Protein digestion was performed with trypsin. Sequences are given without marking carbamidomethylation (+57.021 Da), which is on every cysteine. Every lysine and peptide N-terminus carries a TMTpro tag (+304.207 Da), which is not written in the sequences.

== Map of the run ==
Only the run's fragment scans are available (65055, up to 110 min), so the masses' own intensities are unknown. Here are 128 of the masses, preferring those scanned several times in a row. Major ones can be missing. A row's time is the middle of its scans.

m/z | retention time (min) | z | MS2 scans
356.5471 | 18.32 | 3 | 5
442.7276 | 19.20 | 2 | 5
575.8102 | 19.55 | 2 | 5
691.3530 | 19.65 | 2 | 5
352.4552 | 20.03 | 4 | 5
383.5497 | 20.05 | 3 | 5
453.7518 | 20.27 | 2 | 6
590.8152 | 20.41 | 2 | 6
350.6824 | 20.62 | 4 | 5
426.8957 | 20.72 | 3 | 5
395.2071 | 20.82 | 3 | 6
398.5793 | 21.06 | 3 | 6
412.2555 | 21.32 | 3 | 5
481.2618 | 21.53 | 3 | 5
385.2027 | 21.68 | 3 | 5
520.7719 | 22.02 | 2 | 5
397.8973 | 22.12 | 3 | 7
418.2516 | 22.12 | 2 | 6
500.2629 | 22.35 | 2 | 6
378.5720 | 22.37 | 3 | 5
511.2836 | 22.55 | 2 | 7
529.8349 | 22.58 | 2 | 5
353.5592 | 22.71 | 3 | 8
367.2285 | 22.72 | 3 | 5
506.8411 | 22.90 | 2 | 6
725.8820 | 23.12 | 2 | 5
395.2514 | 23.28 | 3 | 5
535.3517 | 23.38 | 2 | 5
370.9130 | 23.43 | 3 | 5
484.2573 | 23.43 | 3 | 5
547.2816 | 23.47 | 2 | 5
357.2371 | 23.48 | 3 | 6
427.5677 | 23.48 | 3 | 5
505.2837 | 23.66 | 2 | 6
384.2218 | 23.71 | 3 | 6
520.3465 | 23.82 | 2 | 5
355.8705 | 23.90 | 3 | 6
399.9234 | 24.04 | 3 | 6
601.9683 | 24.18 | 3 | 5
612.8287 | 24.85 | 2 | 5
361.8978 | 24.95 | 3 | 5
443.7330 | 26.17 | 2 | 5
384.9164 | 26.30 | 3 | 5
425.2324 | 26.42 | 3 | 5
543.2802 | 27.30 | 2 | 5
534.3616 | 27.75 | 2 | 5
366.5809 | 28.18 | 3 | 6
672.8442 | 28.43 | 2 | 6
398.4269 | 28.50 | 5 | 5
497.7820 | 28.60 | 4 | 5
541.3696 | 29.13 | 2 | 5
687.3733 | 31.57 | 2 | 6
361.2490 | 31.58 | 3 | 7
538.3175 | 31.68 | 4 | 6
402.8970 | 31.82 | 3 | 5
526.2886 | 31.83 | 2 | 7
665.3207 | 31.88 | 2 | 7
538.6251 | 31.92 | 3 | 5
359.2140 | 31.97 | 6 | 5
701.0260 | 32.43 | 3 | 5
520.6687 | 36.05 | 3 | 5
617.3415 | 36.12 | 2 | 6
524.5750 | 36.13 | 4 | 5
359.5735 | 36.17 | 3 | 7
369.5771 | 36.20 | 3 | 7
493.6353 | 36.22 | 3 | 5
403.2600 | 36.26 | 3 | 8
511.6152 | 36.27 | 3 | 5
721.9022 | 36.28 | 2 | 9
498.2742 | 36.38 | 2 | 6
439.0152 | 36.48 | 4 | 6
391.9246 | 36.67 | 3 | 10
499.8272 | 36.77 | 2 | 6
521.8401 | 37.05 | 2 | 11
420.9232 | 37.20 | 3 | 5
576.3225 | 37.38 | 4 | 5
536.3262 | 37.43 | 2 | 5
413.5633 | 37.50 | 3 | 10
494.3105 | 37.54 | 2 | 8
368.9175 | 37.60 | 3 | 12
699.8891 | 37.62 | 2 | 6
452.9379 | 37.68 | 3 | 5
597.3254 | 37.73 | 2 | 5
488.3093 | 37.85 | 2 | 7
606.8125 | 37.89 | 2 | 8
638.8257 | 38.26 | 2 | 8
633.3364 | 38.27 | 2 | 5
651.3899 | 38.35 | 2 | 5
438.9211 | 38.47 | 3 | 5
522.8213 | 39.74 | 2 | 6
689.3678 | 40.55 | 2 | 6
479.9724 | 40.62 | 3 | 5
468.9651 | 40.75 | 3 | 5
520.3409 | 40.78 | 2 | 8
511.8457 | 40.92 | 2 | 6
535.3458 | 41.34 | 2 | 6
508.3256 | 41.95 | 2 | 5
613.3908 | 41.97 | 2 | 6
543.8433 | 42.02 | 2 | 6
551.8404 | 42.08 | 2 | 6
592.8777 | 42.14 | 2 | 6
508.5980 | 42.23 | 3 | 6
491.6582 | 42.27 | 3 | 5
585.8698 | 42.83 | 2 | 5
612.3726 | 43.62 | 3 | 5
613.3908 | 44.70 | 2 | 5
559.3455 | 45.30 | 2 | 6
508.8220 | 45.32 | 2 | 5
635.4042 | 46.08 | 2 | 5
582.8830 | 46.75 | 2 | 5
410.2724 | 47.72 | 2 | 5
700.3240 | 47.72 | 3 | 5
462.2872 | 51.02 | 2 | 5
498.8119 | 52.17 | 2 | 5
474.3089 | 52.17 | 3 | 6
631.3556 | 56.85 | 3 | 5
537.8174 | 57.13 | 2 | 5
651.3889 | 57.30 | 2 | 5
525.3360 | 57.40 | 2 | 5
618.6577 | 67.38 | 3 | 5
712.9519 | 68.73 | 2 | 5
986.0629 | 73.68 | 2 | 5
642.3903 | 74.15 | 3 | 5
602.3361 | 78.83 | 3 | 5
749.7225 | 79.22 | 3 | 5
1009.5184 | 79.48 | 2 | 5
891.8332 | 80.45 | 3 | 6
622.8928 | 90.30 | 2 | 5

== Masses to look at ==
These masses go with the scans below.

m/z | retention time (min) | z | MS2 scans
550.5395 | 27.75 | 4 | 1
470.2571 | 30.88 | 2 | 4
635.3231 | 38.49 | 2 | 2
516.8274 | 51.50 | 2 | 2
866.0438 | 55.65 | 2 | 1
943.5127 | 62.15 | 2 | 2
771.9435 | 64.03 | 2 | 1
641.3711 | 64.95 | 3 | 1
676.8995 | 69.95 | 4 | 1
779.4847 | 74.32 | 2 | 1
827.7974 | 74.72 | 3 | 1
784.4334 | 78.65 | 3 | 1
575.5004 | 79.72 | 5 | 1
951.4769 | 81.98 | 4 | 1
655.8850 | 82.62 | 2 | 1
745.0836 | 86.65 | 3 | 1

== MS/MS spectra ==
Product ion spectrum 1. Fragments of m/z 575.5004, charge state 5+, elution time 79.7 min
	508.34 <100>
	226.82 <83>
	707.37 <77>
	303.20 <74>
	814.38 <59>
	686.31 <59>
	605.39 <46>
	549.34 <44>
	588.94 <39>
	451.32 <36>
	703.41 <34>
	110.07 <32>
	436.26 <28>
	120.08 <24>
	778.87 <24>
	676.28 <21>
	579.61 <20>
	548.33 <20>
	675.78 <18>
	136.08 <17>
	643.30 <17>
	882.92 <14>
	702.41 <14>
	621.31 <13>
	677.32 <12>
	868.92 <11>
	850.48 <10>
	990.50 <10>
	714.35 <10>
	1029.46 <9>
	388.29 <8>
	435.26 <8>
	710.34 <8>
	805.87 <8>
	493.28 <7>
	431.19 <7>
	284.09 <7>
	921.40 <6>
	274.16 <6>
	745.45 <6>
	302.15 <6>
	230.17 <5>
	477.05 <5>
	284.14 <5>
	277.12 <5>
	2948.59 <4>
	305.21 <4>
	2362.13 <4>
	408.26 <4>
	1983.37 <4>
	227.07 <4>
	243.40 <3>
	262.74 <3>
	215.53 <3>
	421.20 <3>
Sequence: MGVDPWHNWEAHYEVLPGK - 0.99
Fragment annotation: 451.32: y1; 508.34: y2; 605.39: y3; 303.20: y3²⁺; 477.05: y17⁵⁺; 436.26: b1; 493.28: b2; 707.37: b4; 990.50: b6; 621.31: b8²⁺; 714.35: b9²⁺; 778.87: b10²⁺; 814.38: b11²⁺; 882.92: b12²⁺; 588.94: b12³⁺; 643.30: b13³⁺; 686.31: b14³⁺; 805.87: b11-NH3²⁺; 408.26: a1; 284.14: internal PW; 421.20: internal PWH; 110.07: imm H; 136.08: imm Y; 305.21: whole tag

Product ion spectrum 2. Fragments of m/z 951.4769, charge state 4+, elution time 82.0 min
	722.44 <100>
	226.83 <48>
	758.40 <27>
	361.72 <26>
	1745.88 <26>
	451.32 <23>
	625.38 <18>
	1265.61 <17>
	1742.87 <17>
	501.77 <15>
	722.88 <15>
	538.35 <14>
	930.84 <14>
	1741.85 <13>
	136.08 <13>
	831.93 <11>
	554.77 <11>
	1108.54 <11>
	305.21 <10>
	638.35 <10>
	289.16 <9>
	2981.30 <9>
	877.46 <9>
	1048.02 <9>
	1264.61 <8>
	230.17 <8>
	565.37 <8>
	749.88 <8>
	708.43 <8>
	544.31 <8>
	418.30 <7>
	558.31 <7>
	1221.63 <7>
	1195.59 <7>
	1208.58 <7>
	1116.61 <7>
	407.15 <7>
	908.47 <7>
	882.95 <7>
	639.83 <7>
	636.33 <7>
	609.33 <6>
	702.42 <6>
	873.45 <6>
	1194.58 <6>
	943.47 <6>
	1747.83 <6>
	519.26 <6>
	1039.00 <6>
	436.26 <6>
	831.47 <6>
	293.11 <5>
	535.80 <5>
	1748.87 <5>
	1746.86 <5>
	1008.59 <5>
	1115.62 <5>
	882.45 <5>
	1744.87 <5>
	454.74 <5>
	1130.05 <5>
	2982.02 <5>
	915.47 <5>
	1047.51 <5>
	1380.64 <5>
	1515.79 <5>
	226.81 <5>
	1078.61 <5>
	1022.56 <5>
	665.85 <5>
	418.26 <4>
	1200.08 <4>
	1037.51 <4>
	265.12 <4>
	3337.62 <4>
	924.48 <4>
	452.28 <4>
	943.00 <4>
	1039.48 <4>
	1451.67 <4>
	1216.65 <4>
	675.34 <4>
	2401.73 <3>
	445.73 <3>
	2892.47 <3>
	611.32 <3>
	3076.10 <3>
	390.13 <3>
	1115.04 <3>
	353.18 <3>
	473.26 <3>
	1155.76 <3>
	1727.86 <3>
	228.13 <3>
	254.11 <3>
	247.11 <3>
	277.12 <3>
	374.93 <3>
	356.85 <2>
Sequence: IFHENGITNNAFTTNDYTGFYENLPSSK - 0.99
Fragment annotation: 451.32: y1; 538.35: y2; 625.38: y3; 722.44: y4; 361.72: y4²⁺; 418.26: y5²⁺; 1078.61: y7; 418.30: b1; 565.37: b2; 702.42: b3; 831.47: b4; 473.26: b5²⁺; 501.77: b6²⁺; 1115.62: b7; 558.31: b7²⁺; 1216.65: b8; 665.85: b9²⁺; 722.88: b10²⁺; 1515.79: b11; 758.40: b11²⁺; 831.93: b12²⁺; 882.45: b13²⁺; 1047.51: b16²⁺; 749.88: b11-NH3²⁺; 1745.88: b13-H2O; 1746.86: b13-NH3; 873.45: b13-H2O²⁺; 1039.00: b16-NH3²⁺; 228.13: internal NL; 247.11: internal YT-H2O; 265.12: internal YT; 293.11: internal YE; 407.15: internal YEN; 136.08: imm Y; 305.21: whole tag; 882.95: b13²⁺ iso1; 1048.02: b16²⁺ iso1; 1116.61: b7 iso1

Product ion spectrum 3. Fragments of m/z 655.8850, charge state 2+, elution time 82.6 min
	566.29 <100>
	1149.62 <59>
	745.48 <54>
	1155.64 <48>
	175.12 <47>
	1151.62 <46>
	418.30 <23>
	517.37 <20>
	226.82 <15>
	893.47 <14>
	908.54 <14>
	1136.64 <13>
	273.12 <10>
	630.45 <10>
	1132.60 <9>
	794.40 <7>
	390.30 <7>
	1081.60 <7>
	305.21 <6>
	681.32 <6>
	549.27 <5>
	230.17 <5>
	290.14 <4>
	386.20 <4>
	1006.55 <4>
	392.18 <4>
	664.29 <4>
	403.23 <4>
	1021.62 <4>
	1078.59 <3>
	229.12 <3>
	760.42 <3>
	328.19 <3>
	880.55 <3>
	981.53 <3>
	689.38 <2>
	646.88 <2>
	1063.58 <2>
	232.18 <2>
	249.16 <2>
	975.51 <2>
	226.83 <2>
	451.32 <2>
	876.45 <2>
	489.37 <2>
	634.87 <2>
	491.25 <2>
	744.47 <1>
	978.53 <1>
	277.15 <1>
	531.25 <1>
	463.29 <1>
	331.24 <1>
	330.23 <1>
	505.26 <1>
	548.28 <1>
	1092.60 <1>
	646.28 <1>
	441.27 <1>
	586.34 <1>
Sequence: LVLDYLDR - 0.99
Fragment annotation: 175.12: y1; 290.14: y2; 403.23: y3; 566.29: y4; 681.32: y5; 794.40: y6; 893.47: y7; 418.30: b1; 517.37: b2; 630.45: b3; 745.48: b4; 908.54: b5; 1021.62: b6; 1136.64: b7; 273.12: y2-NH3; 386.20: y3-NH3; 548.28: y4-H2O; 549.27: y4-NH3; 664.29: y5-NH3; 876.45: y7-NH3; 390.30: a1; 489.37: a2; 880.55: a5; 646.88: p-H2O²⁺; 229.12: internal LD; 249.16: internal YL-CO; 277.15: internal YL; 328.19: internal VLD; 392.18: internal LDY; 491.25: internal VLDY; 505.26: internal LDYL; 305.21: whole tag

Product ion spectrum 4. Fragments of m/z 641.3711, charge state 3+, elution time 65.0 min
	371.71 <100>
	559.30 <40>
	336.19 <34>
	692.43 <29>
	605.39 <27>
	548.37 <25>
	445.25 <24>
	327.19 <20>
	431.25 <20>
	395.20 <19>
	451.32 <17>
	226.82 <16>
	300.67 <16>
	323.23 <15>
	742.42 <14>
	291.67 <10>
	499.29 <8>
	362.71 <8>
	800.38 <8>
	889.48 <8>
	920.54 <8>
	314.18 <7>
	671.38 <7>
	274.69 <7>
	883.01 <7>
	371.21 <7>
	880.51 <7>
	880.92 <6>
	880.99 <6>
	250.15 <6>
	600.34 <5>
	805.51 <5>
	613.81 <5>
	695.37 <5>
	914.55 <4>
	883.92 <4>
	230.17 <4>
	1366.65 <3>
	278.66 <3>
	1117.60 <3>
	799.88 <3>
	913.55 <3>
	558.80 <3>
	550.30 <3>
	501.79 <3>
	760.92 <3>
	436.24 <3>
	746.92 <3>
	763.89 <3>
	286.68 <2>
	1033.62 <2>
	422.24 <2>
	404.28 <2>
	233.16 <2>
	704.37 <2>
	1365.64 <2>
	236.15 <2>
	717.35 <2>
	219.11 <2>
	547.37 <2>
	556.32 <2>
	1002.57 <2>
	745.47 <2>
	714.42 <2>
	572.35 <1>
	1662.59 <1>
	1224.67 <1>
Sequence: GHTAAFIDLSGPK - 0.99
Fragment annotation: 451.32: y1; 548.37: y2; 274.69: y2²⁺; 605.39: y3; 692.43: y4; 805.51: y5; 920.54: y6; 1033.62: y7; 499.29: b2; 250.15: b2²⁺; 600.34: b3; 300.67: b3²⁺; 671.38: b4; 336.19: b4²⁺; 742.42: b5; 371.71: b5²⁺; 889.48: b6; 445.25: b6²⁺; 1002.57: b7; 501.79: b7²⁺; 1117.60: b8; 559.30: b8²⁺; 291.67: b3-H2O²⁺; 327.19: b4-H2O²⁺; 362.71: b5-H2O²⁺; 436.24: b6-H2O²⁺; 550.30: b8-H2O²⁺; 572.35: a3; 714.42: a5; 219.11: internal AF

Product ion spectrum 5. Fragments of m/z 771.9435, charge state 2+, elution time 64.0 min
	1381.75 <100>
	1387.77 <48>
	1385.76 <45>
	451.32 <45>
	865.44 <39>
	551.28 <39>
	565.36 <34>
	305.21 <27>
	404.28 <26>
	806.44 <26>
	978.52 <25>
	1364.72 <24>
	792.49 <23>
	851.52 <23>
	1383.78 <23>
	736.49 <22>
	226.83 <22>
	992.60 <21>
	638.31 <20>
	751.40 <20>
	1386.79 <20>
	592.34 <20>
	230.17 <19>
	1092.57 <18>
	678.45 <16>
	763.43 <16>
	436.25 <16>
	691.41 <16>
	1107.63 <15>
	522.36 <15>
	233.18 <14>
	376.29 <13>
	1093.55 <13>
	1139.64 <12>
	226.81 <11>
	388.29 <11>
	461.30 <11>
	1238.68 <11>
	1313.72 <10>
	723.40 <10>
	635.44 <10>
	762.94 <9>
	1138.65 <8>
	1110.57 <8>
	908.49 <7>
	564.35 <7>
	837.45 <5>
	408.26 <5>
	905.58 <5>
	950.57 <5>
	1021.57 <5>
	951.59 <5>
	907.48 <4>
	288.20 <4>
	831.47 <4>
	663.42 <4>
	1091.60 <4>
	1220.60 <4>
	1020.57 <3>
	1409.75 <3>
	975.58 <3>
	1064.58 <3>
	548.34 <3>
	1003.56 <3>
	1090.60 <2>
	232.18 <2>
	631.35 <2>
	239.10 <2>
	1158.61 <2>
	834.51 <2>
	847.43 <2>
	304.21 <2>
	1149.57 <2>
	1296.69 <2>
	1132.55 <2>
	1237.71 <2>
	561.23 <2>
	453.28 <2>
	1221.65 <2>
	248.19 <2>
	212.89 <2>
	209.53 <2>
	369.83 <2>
Sequence: MDSLNLNK - 0.99
Fragment annotation: 451.32: y1; 565.36: y2; 678.45: y3; 792.49: y4; 905.58: y5; 992.60: y6; 1107.63: y7; 436.25: b1; 551.28: b2; 638.31: b3; 751.40: b4; 865.44: b5; 978.52: b6; 1092.57: b7; 548.34: y2-NH3; 975.58: y6-NH3; 1090.60: y7-NH3; 847.43: b5-H2O; 408.26: a1; 723.40: a4; 837.45: a5; 1064.58: a7; 762.94: p-H2O²⁺; 763.43: p-NH3²⁺; 305.21: whole tag

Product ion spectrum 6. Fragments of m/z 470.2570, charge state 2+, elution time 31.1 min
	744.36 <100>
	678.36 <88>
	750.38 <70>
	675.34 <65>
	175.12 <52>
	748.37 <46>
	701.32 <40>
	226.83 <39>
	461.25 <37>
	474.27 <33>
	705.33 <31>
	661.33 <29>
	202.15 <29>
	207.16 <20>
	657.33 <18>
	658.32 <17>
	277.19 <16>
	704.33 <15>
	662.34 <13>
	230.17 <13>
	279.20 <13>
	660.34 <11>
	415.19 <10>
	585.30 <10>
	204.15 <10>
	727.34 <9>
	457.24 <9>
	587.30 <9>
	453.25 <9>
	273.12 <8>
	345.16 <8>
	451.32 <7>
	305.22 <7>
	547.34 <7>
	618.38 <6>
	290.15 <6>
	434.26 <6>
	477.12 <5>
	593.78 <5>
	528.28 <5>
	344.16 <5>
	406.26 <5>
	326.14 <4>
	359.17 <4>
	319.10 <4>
Sequence: none found

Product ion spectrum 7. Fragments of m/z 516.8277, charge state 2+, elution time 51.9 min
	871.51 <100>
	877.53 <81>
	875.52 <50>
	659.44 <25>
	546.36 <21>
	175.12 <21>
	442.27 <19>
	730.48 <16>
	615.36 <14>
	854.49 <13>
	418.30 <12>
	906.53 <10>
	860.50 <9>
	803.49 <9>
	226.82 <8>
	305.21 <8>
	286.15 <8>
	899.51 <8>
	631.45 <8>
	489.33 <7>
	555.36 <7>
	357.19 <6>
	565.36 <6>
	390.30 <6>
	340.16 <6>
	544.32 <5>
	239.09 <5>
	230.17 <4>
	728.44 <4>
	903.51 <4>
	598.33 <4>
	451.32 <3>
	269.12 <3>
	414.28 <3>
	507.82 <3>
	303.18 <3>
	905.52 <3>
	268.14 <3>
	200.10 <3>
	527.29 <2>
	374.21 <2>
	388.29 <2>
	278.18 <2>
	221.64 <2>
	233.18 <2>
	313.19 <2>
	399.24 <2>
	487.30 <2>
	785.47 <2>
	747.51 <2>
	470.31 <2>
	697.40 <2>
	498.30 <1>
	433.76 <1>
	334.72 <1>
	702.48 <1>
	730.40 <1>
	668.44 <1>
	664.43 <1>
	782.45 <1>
Sequence: LAGLAQR - 0.99
Fragment annotation: 175.12: y1; 303.18: y2; 374.21: y3; 487.30: y4; 544.32: y5; 615.36: y6; 418.30: b1; 489.33: b2; 546.36: b3; 659.44: b4; 730.48: b5; 286.15: y2-NH3; 357.19: y3-NH3; 527.29: y5-NH3; 598.33: y6-NH3; 390.30: a1; 631.45: a4; 702.48: a5; 507.82: p-H2O²⁺; 313.19: internal LAQ; 305.21: whole tag

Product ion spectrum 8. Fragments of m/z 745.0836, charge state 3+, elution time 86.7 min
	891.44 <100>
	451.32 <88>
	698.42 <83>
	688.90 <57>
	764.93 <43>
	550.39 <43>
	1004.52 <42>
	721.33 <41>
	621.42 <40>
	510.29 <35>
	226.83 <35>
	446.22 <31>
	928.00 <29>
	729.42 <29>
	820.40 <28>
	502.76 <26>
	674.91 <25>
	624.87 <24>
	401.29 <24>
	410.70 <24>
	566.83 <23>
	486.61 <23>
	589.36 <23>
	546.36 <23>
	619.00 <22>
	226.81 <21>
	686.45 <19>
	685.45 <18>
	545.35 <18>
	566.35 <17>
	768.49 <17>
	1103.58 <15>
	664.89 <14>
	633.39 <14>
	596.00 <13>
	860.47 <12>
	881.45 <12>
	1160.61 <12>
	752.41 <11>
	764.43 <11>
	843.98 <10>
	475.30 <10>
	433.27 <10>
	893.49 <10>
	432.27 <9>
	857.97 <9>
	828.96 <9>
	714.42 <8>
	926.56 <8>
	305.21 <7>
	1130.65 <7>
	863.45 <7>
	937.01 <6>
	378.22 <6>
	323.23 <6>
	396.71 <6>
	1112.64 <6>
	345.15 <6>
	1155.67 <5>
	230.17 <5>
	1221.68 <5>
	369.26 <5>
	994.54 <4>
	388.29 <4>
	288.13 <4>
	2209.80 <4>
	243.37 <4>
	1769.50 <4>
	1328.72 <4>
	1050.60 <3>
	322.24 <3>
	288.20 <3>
Sequence: EGDDVALVGFGTFAVK - 0.99
Fragment annotation: 451.32: y1; 550.39: y2; 621.42: y3; 768.49: y4; 926.56: y6; 1130.65: y8; 721.33: b4; 820.40: b5; 891.44: b6; 1004.52: b7; 1103.58: b8; 1160.61: b9; 1112.64: y8-H2O; 698.42: y11-H2O²⁺; 305.21: whole tag

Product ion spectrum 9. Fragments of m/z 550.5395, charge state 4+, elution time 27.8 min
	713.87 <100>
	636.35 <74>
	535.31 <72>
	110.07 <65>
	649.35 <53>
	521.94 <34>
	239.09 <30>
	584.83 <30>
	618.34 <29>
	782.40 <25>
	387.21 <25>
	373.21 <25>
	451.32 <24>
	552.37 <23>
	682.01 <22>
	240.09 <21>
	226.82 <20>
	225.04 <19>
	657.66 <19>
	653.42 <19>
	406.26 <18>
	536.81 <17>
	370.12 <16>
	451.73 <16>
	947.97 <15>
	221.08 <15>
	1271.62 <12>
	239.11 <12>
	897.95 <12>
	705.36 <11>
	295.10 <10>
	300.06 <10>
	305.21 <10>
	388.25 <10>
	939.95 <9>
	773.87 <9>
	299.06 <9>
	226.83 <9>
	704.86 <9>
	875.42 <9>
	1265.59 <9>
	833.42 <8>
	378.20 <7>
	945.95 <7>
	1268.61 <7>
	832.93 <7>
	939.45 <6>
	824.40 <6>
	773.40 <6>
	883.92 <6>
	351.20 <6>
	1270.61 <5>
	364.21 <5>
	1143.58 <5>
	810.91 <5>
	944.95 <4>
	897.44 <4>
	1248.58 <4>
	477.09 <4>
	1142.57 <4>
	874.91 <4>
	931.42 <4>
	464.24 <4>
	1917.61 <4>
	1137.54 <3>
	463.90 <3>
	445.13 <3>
Sequence: TETHEEERTETTK - 0.99
Fragment annotation: 451.32: y1; 552.37: y2; 653.42: y3; 584.83: y7²⁺; 649.35: y8²⁺; 713.87: y9²⁺; 782.40: y10²⁺; 521.94: y10³⁺; 832.93: y11²⁺; 897.44: y12²⁺; 406.26: b1; 535.31: b2; 636.35: b3; 387.21: b4²⁺; 451.73: b5²⁺; 773.87: b10²⁺; 824.40: b11²⁺; 874.91: b12²⁺; 704.86: y9-H2O²⁺; 705.36: y9-NH3²⁺; 618.34: b3-H2O; 378.20: b4-H2O²⁺; 239.11: internal TH; 110.07: imm H; 305.21: whole tag; 833.42: y11²⁺ iso1

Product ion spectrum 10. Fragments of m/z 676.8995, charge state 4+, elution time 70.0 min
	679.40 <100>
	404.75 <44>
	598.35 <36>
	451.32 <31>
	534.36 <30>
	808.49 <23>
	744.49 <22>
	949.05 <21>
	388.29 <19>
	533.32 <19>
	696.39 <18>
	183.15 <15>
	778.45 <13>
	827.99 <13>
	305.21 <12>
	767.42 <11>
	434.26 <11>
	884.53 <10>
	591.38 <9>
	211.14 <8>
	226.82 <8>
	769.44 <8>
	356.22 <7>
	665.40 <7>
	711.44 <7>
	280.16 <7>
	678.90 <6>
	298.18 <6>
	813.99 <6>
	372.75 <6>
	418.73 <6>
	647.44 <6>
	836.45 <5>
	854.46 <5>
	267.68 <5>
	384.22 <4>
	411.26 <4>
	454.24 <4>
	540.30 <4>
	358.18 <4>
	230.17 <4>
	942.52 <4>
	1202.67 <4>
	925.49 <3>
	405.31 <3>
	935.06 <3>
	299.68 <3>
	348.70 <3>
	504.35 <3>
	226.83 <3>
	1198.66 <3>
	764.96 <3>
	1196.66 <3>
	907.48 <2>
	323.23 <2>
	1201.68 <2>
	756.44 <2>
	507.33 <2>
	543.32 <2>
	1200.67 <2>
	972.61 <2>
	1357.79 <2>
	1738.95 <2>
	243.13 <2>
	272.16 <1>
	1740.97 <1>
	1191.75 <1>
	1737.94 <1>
Sequence: EVYASAKPTVLEPIM[Oxidation]K - 0.99
Fragment annotation: 451.32: y1; 598.35: y2; 299.68: y2²⁺; 711.44: y3; 356.22: y3²⁺; 808.49: y4; 404.75: y4²⁺; 434.26: b1; 533.32: b2; 696.39: b3; 767.42: b4; 854.46: b5; 925.49: b6; 1357.79: b7; 679.40: b7²⁺; 778.45: b9²⁺; 827.99: b10²⁺; 884.53: b11²⁺; 949.05: b12²⁺; 534.36: y2-CH4SO; 267.68: y2-CH4SO²⁺; 647.44: y3-CH4SO; 744.49: y4-CH4SO; 372.75: y4-CH4SO²⁺; 836.45: b5-H2O; 907.48: b6-H2O; 769.44: b9-H2O²⁺; 183.15: internal PI-CO; 211.14: internal PI; 243.13: internal LE; 280.16: internal PTV-H2O; 298.18: internal PTV; 358.18: internal PIM[Oxidation]; 411.26: internal PTVL; 504.35: internal AK; 540.30: internal PTVLE; 591.38: internal SAK; 305.21: whole tag

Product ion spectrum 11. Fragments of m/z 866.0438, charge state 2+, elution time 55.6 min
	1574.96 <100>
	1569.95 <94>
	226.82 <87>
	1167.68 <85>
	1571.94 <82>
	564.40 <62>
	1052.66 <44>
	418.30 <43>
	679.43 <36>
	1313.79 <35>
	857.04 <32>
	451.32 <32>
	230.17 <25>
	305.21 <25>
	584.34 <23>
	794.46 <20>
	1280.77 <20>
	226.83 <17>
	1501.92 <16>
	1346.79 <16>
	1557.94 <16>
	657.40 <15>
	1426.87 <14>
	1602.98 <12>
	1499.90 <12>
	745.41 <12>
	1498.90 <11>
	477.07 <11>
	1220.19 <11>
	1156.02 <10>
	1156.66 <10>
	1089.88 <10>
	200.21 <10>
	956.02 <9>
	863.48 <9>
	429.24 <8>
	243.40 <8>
Sequence: ISKDDLK - 0.50 or LSKDDLK - 0.45
I/L variants: identical fragment masses.
Fragment annotation under the best match: 451.32: y1; 564.40: y2; 679.43: y3; 794.46: y4; 1313.79: y6; 657.40: y6²⁺; 418.30: b1; 1052.66: b4; 1167.68: b5; 584.34: b5²⁺; 1280.77: b6; 857.04: p-H2O²⁺; 305.21: whole tag

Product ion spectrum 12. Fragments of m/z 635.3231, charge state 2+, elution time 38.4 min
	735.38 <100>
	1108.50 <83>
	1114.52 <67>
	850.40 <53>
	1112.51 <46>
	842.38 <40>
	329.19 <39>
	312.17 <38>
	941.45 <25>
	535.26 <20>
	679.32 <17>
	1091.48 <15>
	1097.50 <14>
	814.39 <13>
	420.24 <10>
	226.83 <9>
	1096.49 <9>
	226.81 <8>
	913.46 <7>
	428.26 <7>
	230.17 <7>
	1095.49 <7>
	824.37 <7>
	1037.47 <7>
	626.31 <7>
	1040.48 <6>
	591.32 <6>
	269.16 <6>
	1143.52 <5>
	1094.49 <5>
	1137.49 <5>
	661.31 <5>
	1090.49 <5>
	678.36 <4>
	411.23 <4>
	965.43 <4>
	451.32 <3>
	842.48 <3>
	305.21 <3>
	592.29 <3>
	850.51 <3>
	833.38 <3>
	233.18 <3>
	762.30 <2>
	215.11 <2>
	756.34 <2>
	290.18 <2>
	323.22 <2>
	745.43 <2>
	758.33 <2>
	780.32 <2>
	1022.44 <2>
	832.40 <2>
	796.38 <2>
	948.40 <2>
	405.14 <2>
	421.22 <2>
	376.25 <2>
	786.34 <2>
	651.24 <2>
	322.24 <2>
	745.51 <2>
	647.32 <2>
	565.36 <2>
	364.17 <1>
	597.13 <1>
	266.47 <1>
Sequence: DDGSYVPGR - 0.99
Fragment annotation: 329.19: y3; 428.26: y4; 591.32: y5; 678.36: y6; 735.38: y7; 850.40: y8; 420.24: b1; 535.26: b2; 592.29: b3; 679.32: b4; 842.38: b5; 941.45: b6; 215.11: y2-NH3; 312.17: y3-NH3; 411.23: y4-NH3; 832.40: y8-H2O; 833.38: y8-NH3; 661.31: b4-H2O; 824.37: b5-H2O; 814.39: a5; 913.46: a6; 626.31: p-H2O²⁺; 305.21: whole tag

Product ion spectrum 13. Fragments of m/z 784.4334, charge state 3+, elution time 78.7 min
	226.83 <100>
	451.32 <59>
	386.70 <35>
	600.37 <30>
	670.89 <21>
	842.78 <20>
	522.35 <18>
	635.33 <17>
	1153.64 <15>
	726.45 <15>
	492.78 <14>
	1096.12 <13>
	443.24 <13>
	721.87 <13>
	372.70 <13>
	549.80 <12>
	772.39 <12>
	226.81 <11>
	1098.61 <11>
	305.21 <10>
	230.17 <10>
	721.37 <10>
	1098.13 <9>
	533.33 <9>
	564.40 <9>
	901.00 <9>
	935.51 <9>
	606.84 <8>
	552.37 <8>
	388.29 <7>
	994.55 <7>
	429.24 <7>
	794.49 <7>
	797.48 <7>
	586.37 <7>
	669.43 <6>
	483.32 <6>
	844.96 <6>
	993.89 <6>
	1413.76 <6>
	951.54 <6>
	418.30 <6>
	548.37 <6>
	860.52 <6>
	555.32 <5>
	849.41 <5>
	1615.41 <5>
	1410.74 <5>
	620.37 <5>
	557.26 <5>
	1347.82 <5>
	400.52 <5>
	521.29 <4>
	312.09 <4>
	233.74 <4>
Sequence: SENHIVNIDDLAGFAK - 0.99
Fragment annotation: 451.32: y1; 522.35: y2; 669.43: y3; 726.45: y4; 797.48: y5; 521.29: b2; 635.33: b3; 772.39: b4; 386.70: b4²⁺; 443.24: b5²⁺; 492.78: b6²⁺; 549.80: b7²⁺; 721.37: b10²⁺; 305.21: whole tag; 721.87: b10²⁺ iso1

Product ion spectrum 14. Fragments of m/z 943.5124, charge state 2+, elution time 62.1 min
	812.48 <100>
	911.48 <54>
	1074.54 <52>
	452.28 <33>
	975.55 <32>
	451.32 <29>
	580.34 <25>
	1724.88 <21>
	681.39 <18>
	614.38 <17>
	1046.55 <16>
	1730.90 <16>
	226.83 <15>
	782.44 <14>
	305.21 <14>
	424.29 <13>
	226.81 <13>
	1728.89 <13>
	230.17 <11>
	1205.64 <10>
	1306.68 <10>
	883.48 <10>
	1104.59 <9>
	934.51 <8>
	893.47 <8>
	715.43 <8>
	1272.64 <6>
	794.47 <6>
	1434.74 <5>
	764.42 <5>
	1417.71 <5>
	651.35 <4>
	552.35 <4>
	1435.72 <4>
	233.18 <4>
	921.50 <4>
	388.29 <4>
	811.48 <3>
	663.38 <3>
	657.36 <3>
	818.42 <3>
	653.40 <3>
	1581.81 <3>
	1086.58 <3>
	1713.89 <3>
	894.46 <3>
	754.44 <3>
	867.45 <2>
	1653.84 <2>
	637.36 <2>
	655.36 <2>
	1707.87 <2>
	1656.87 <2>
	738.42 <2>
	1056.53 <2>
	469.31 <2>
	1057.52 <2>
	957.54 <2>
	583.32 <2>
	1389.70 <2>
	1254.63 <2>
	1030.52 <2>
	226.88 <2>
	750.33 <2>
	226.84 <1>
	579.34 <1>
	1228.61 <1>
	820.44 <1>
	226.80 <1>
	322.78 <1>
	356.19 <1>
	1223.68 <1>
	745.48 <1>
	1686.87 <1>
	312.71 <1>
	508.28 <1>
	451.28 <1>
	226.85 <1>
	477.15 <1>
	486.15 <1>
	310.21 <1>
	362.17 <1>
Sequence: FQTTEYPTYK - 0.99
Fragment annotation: 451.32: y1; 614.38: y2; 715.43: y3; 812.48: y4; 975.55: y5; 1104.59: y6; 1205.64: y7; 1306.68: y8; 1434.74: y9; 452.28: b1; 580.34: b2; 681.39: b3; 782.44: b4; 911.48: b5; 1074.54: b6; 1272.64: b8; 1435.72: b9; 794.47: y4-H2O; 957.54: y5-H2O; 1086.58: y6-H2O; 663.38: b3-H2O; 764.42: b4-H2O; 893.47: b5-H2O; 894.46: b5-NH3; 1056.53: b6-H2O; 1057.52: b6-NH3; 1254.63: b8-H2O; 424.29: a1; 552.35: a2; 653.40: a3; 754.44: a4; 883.48: a5; 1046.55: a6; 934.51: p-H2O²⁺; 362.17: internal YPT; 305.21: whole tag

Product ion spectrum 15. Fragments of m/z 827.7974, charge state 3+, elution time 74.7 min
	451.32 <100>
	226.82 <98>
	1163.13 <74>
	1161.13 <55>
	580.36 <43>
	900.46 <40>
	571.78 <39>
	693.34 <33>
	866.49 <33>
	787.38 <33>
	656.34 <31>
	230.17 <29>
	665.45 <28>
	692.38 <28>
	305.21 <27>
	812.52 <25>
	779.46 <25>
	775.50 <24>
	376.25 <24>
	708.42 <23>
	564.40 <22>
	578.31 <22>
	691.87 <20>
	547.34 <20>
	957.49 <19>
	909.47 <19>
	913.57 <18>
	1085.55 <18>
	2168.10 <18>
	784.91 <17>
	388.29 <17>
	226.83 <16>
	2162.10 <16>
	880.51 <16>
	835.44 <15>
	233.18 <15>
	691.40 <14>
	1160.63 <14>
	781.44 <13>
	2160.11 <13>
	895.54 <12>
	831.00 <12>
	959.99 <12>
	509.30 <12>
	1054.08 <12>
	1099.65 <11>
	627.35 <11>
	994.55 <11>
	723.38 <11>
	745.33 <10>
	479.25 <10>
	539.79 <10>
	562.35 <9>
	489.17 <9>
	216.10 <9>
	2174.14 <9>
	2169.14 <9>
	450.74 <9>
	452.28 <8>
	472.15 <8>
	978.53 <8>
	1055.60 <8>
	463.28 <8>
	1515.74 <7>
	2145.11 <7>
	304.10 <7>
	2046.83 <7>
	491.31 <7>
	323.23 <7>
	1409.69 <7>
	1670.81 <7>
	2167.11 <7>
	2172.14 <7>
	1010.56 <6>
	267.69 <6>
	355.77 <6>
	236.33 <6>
Sequence: ASDDQKEWTFTLK - 0.99
Fragment annotation: 451.32: y1; 564.40: y2; 665.45: y3; 812.52: y4; 913.57: y5; 1099.65: y6; 831.00: y8²⁺; 376.25: b1; 463.28: b2; 578.31: b3; 693.34: b4; 627.35: b6²⁺; 691.87: b7²⁺; 784.91: b8²⁺; 835.44: b9²⁺; 900.46: b10-NH3²⁺; 305.21: whole tag; 692.38: b7²⁺ iso1

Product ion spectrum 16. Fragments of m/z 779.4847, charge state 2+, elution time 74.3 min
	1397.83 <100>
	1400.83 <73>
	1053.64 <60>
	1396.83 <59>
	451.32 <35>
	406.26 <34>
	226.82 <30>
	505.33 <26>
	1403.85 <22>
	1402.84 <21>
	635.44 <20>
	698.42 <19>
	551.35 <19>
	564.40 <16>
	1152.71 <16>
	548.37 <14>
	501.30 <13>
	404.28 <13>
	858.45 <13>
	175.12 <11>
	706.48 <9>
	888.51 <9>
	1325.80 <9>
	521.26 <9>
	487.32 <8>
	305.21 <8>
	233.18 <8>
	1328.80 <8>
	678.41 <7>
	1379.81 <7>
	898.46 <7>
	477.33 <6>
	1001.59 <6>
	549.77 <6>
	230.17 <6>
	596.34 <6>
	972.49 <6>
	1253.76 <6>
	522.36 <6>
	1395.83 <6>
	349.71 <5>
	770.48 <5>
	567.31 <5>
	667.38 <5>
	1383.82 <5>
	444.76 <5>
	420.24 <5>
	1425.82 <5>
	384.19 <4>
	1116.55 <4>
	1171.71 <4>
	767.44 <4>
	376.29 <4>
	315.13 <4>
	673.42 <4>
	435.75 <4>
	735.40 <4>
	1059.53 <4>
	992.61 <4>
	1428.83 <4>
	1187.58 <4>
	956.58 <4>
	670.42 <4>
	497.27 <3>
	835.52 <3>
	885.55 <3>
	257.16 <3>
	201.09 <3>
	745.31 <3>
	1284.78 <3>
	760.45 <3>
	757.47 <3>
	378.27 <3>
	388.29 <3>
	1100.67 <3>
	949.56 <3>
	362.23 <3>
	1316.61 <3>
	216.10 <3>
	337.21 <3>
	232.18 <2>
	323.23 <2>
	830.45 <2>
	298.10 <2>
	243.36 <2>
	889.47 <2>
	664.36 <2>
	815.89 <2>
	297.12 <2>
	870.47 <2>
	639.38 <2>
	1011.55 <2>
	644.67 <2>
Sequence: TVPASQIVAIVR - 0.99
Fragment annotation: 175.12: y1; 885.55: y8; 956.58: y9; 1053.64: y10; 1152.71: y11; 406.26: b1; 505.33: b2; 673.42: b4; 760.45: b5; 888.51: b6; 1001.59: b7; 1100.67: b8; 1171.71: b9; 1284.78: b10; 257.16: y2-NH3; 487.32: b2-H2O; 378.27: a1; 477.33: a2; 770.48: p-H2O²⁺; 384.19: internal PASQ; 497.27: internal PASQI; 596.34: internal PASQIV; 305.21: whole tag
Another precursor seems to contribute: VFFCNSGAEANEAALK, 3+, precursor 779.41. Ions: 451.32: y1; 551.35: b2; 564.40: y2; 635.44: y3; 698.42: b3; 706.48: y4; 835.52: y5; 858.45: b4; 949.56: y6; 972.49: b5; 1059.53: b6; 1116.55: b7; 1187.58: b8

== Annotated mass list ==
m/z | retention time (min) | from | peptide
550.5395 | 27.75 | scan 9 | TETHEEERTETTK
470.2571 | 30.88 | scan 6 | not assigned
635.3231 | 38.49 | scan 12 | DDGSYVPGR
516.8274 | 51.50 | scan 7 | LAGLAQR
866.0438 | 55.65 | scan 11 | ISKDDLK (I or L uncertain)
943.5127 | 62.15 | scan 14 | FQTTEYPTYK
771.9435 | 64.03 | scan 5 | MDSLNLNK
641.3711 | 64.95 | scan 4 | GHTAAFIDLSGPK
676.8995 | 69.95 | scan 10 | EVYASAKPTVLEPIM[Oxidation]K
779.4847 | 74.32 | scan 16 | TVPASQIVAIVR
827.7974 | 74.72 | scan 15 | ASDDQKEWTFTLK
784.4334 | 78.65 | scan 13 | SENHIVNIDDLAGFAK
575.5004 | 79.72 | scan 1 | MGVDPWHNWEAHYEVLPGK
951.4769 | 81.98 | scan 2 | IFHENGITNNAFTTNDYTGFYENLPSSK
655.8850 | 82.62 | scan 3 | LVLDYLDR
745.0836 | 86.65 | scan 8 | EGDDVALVGFGTFAVK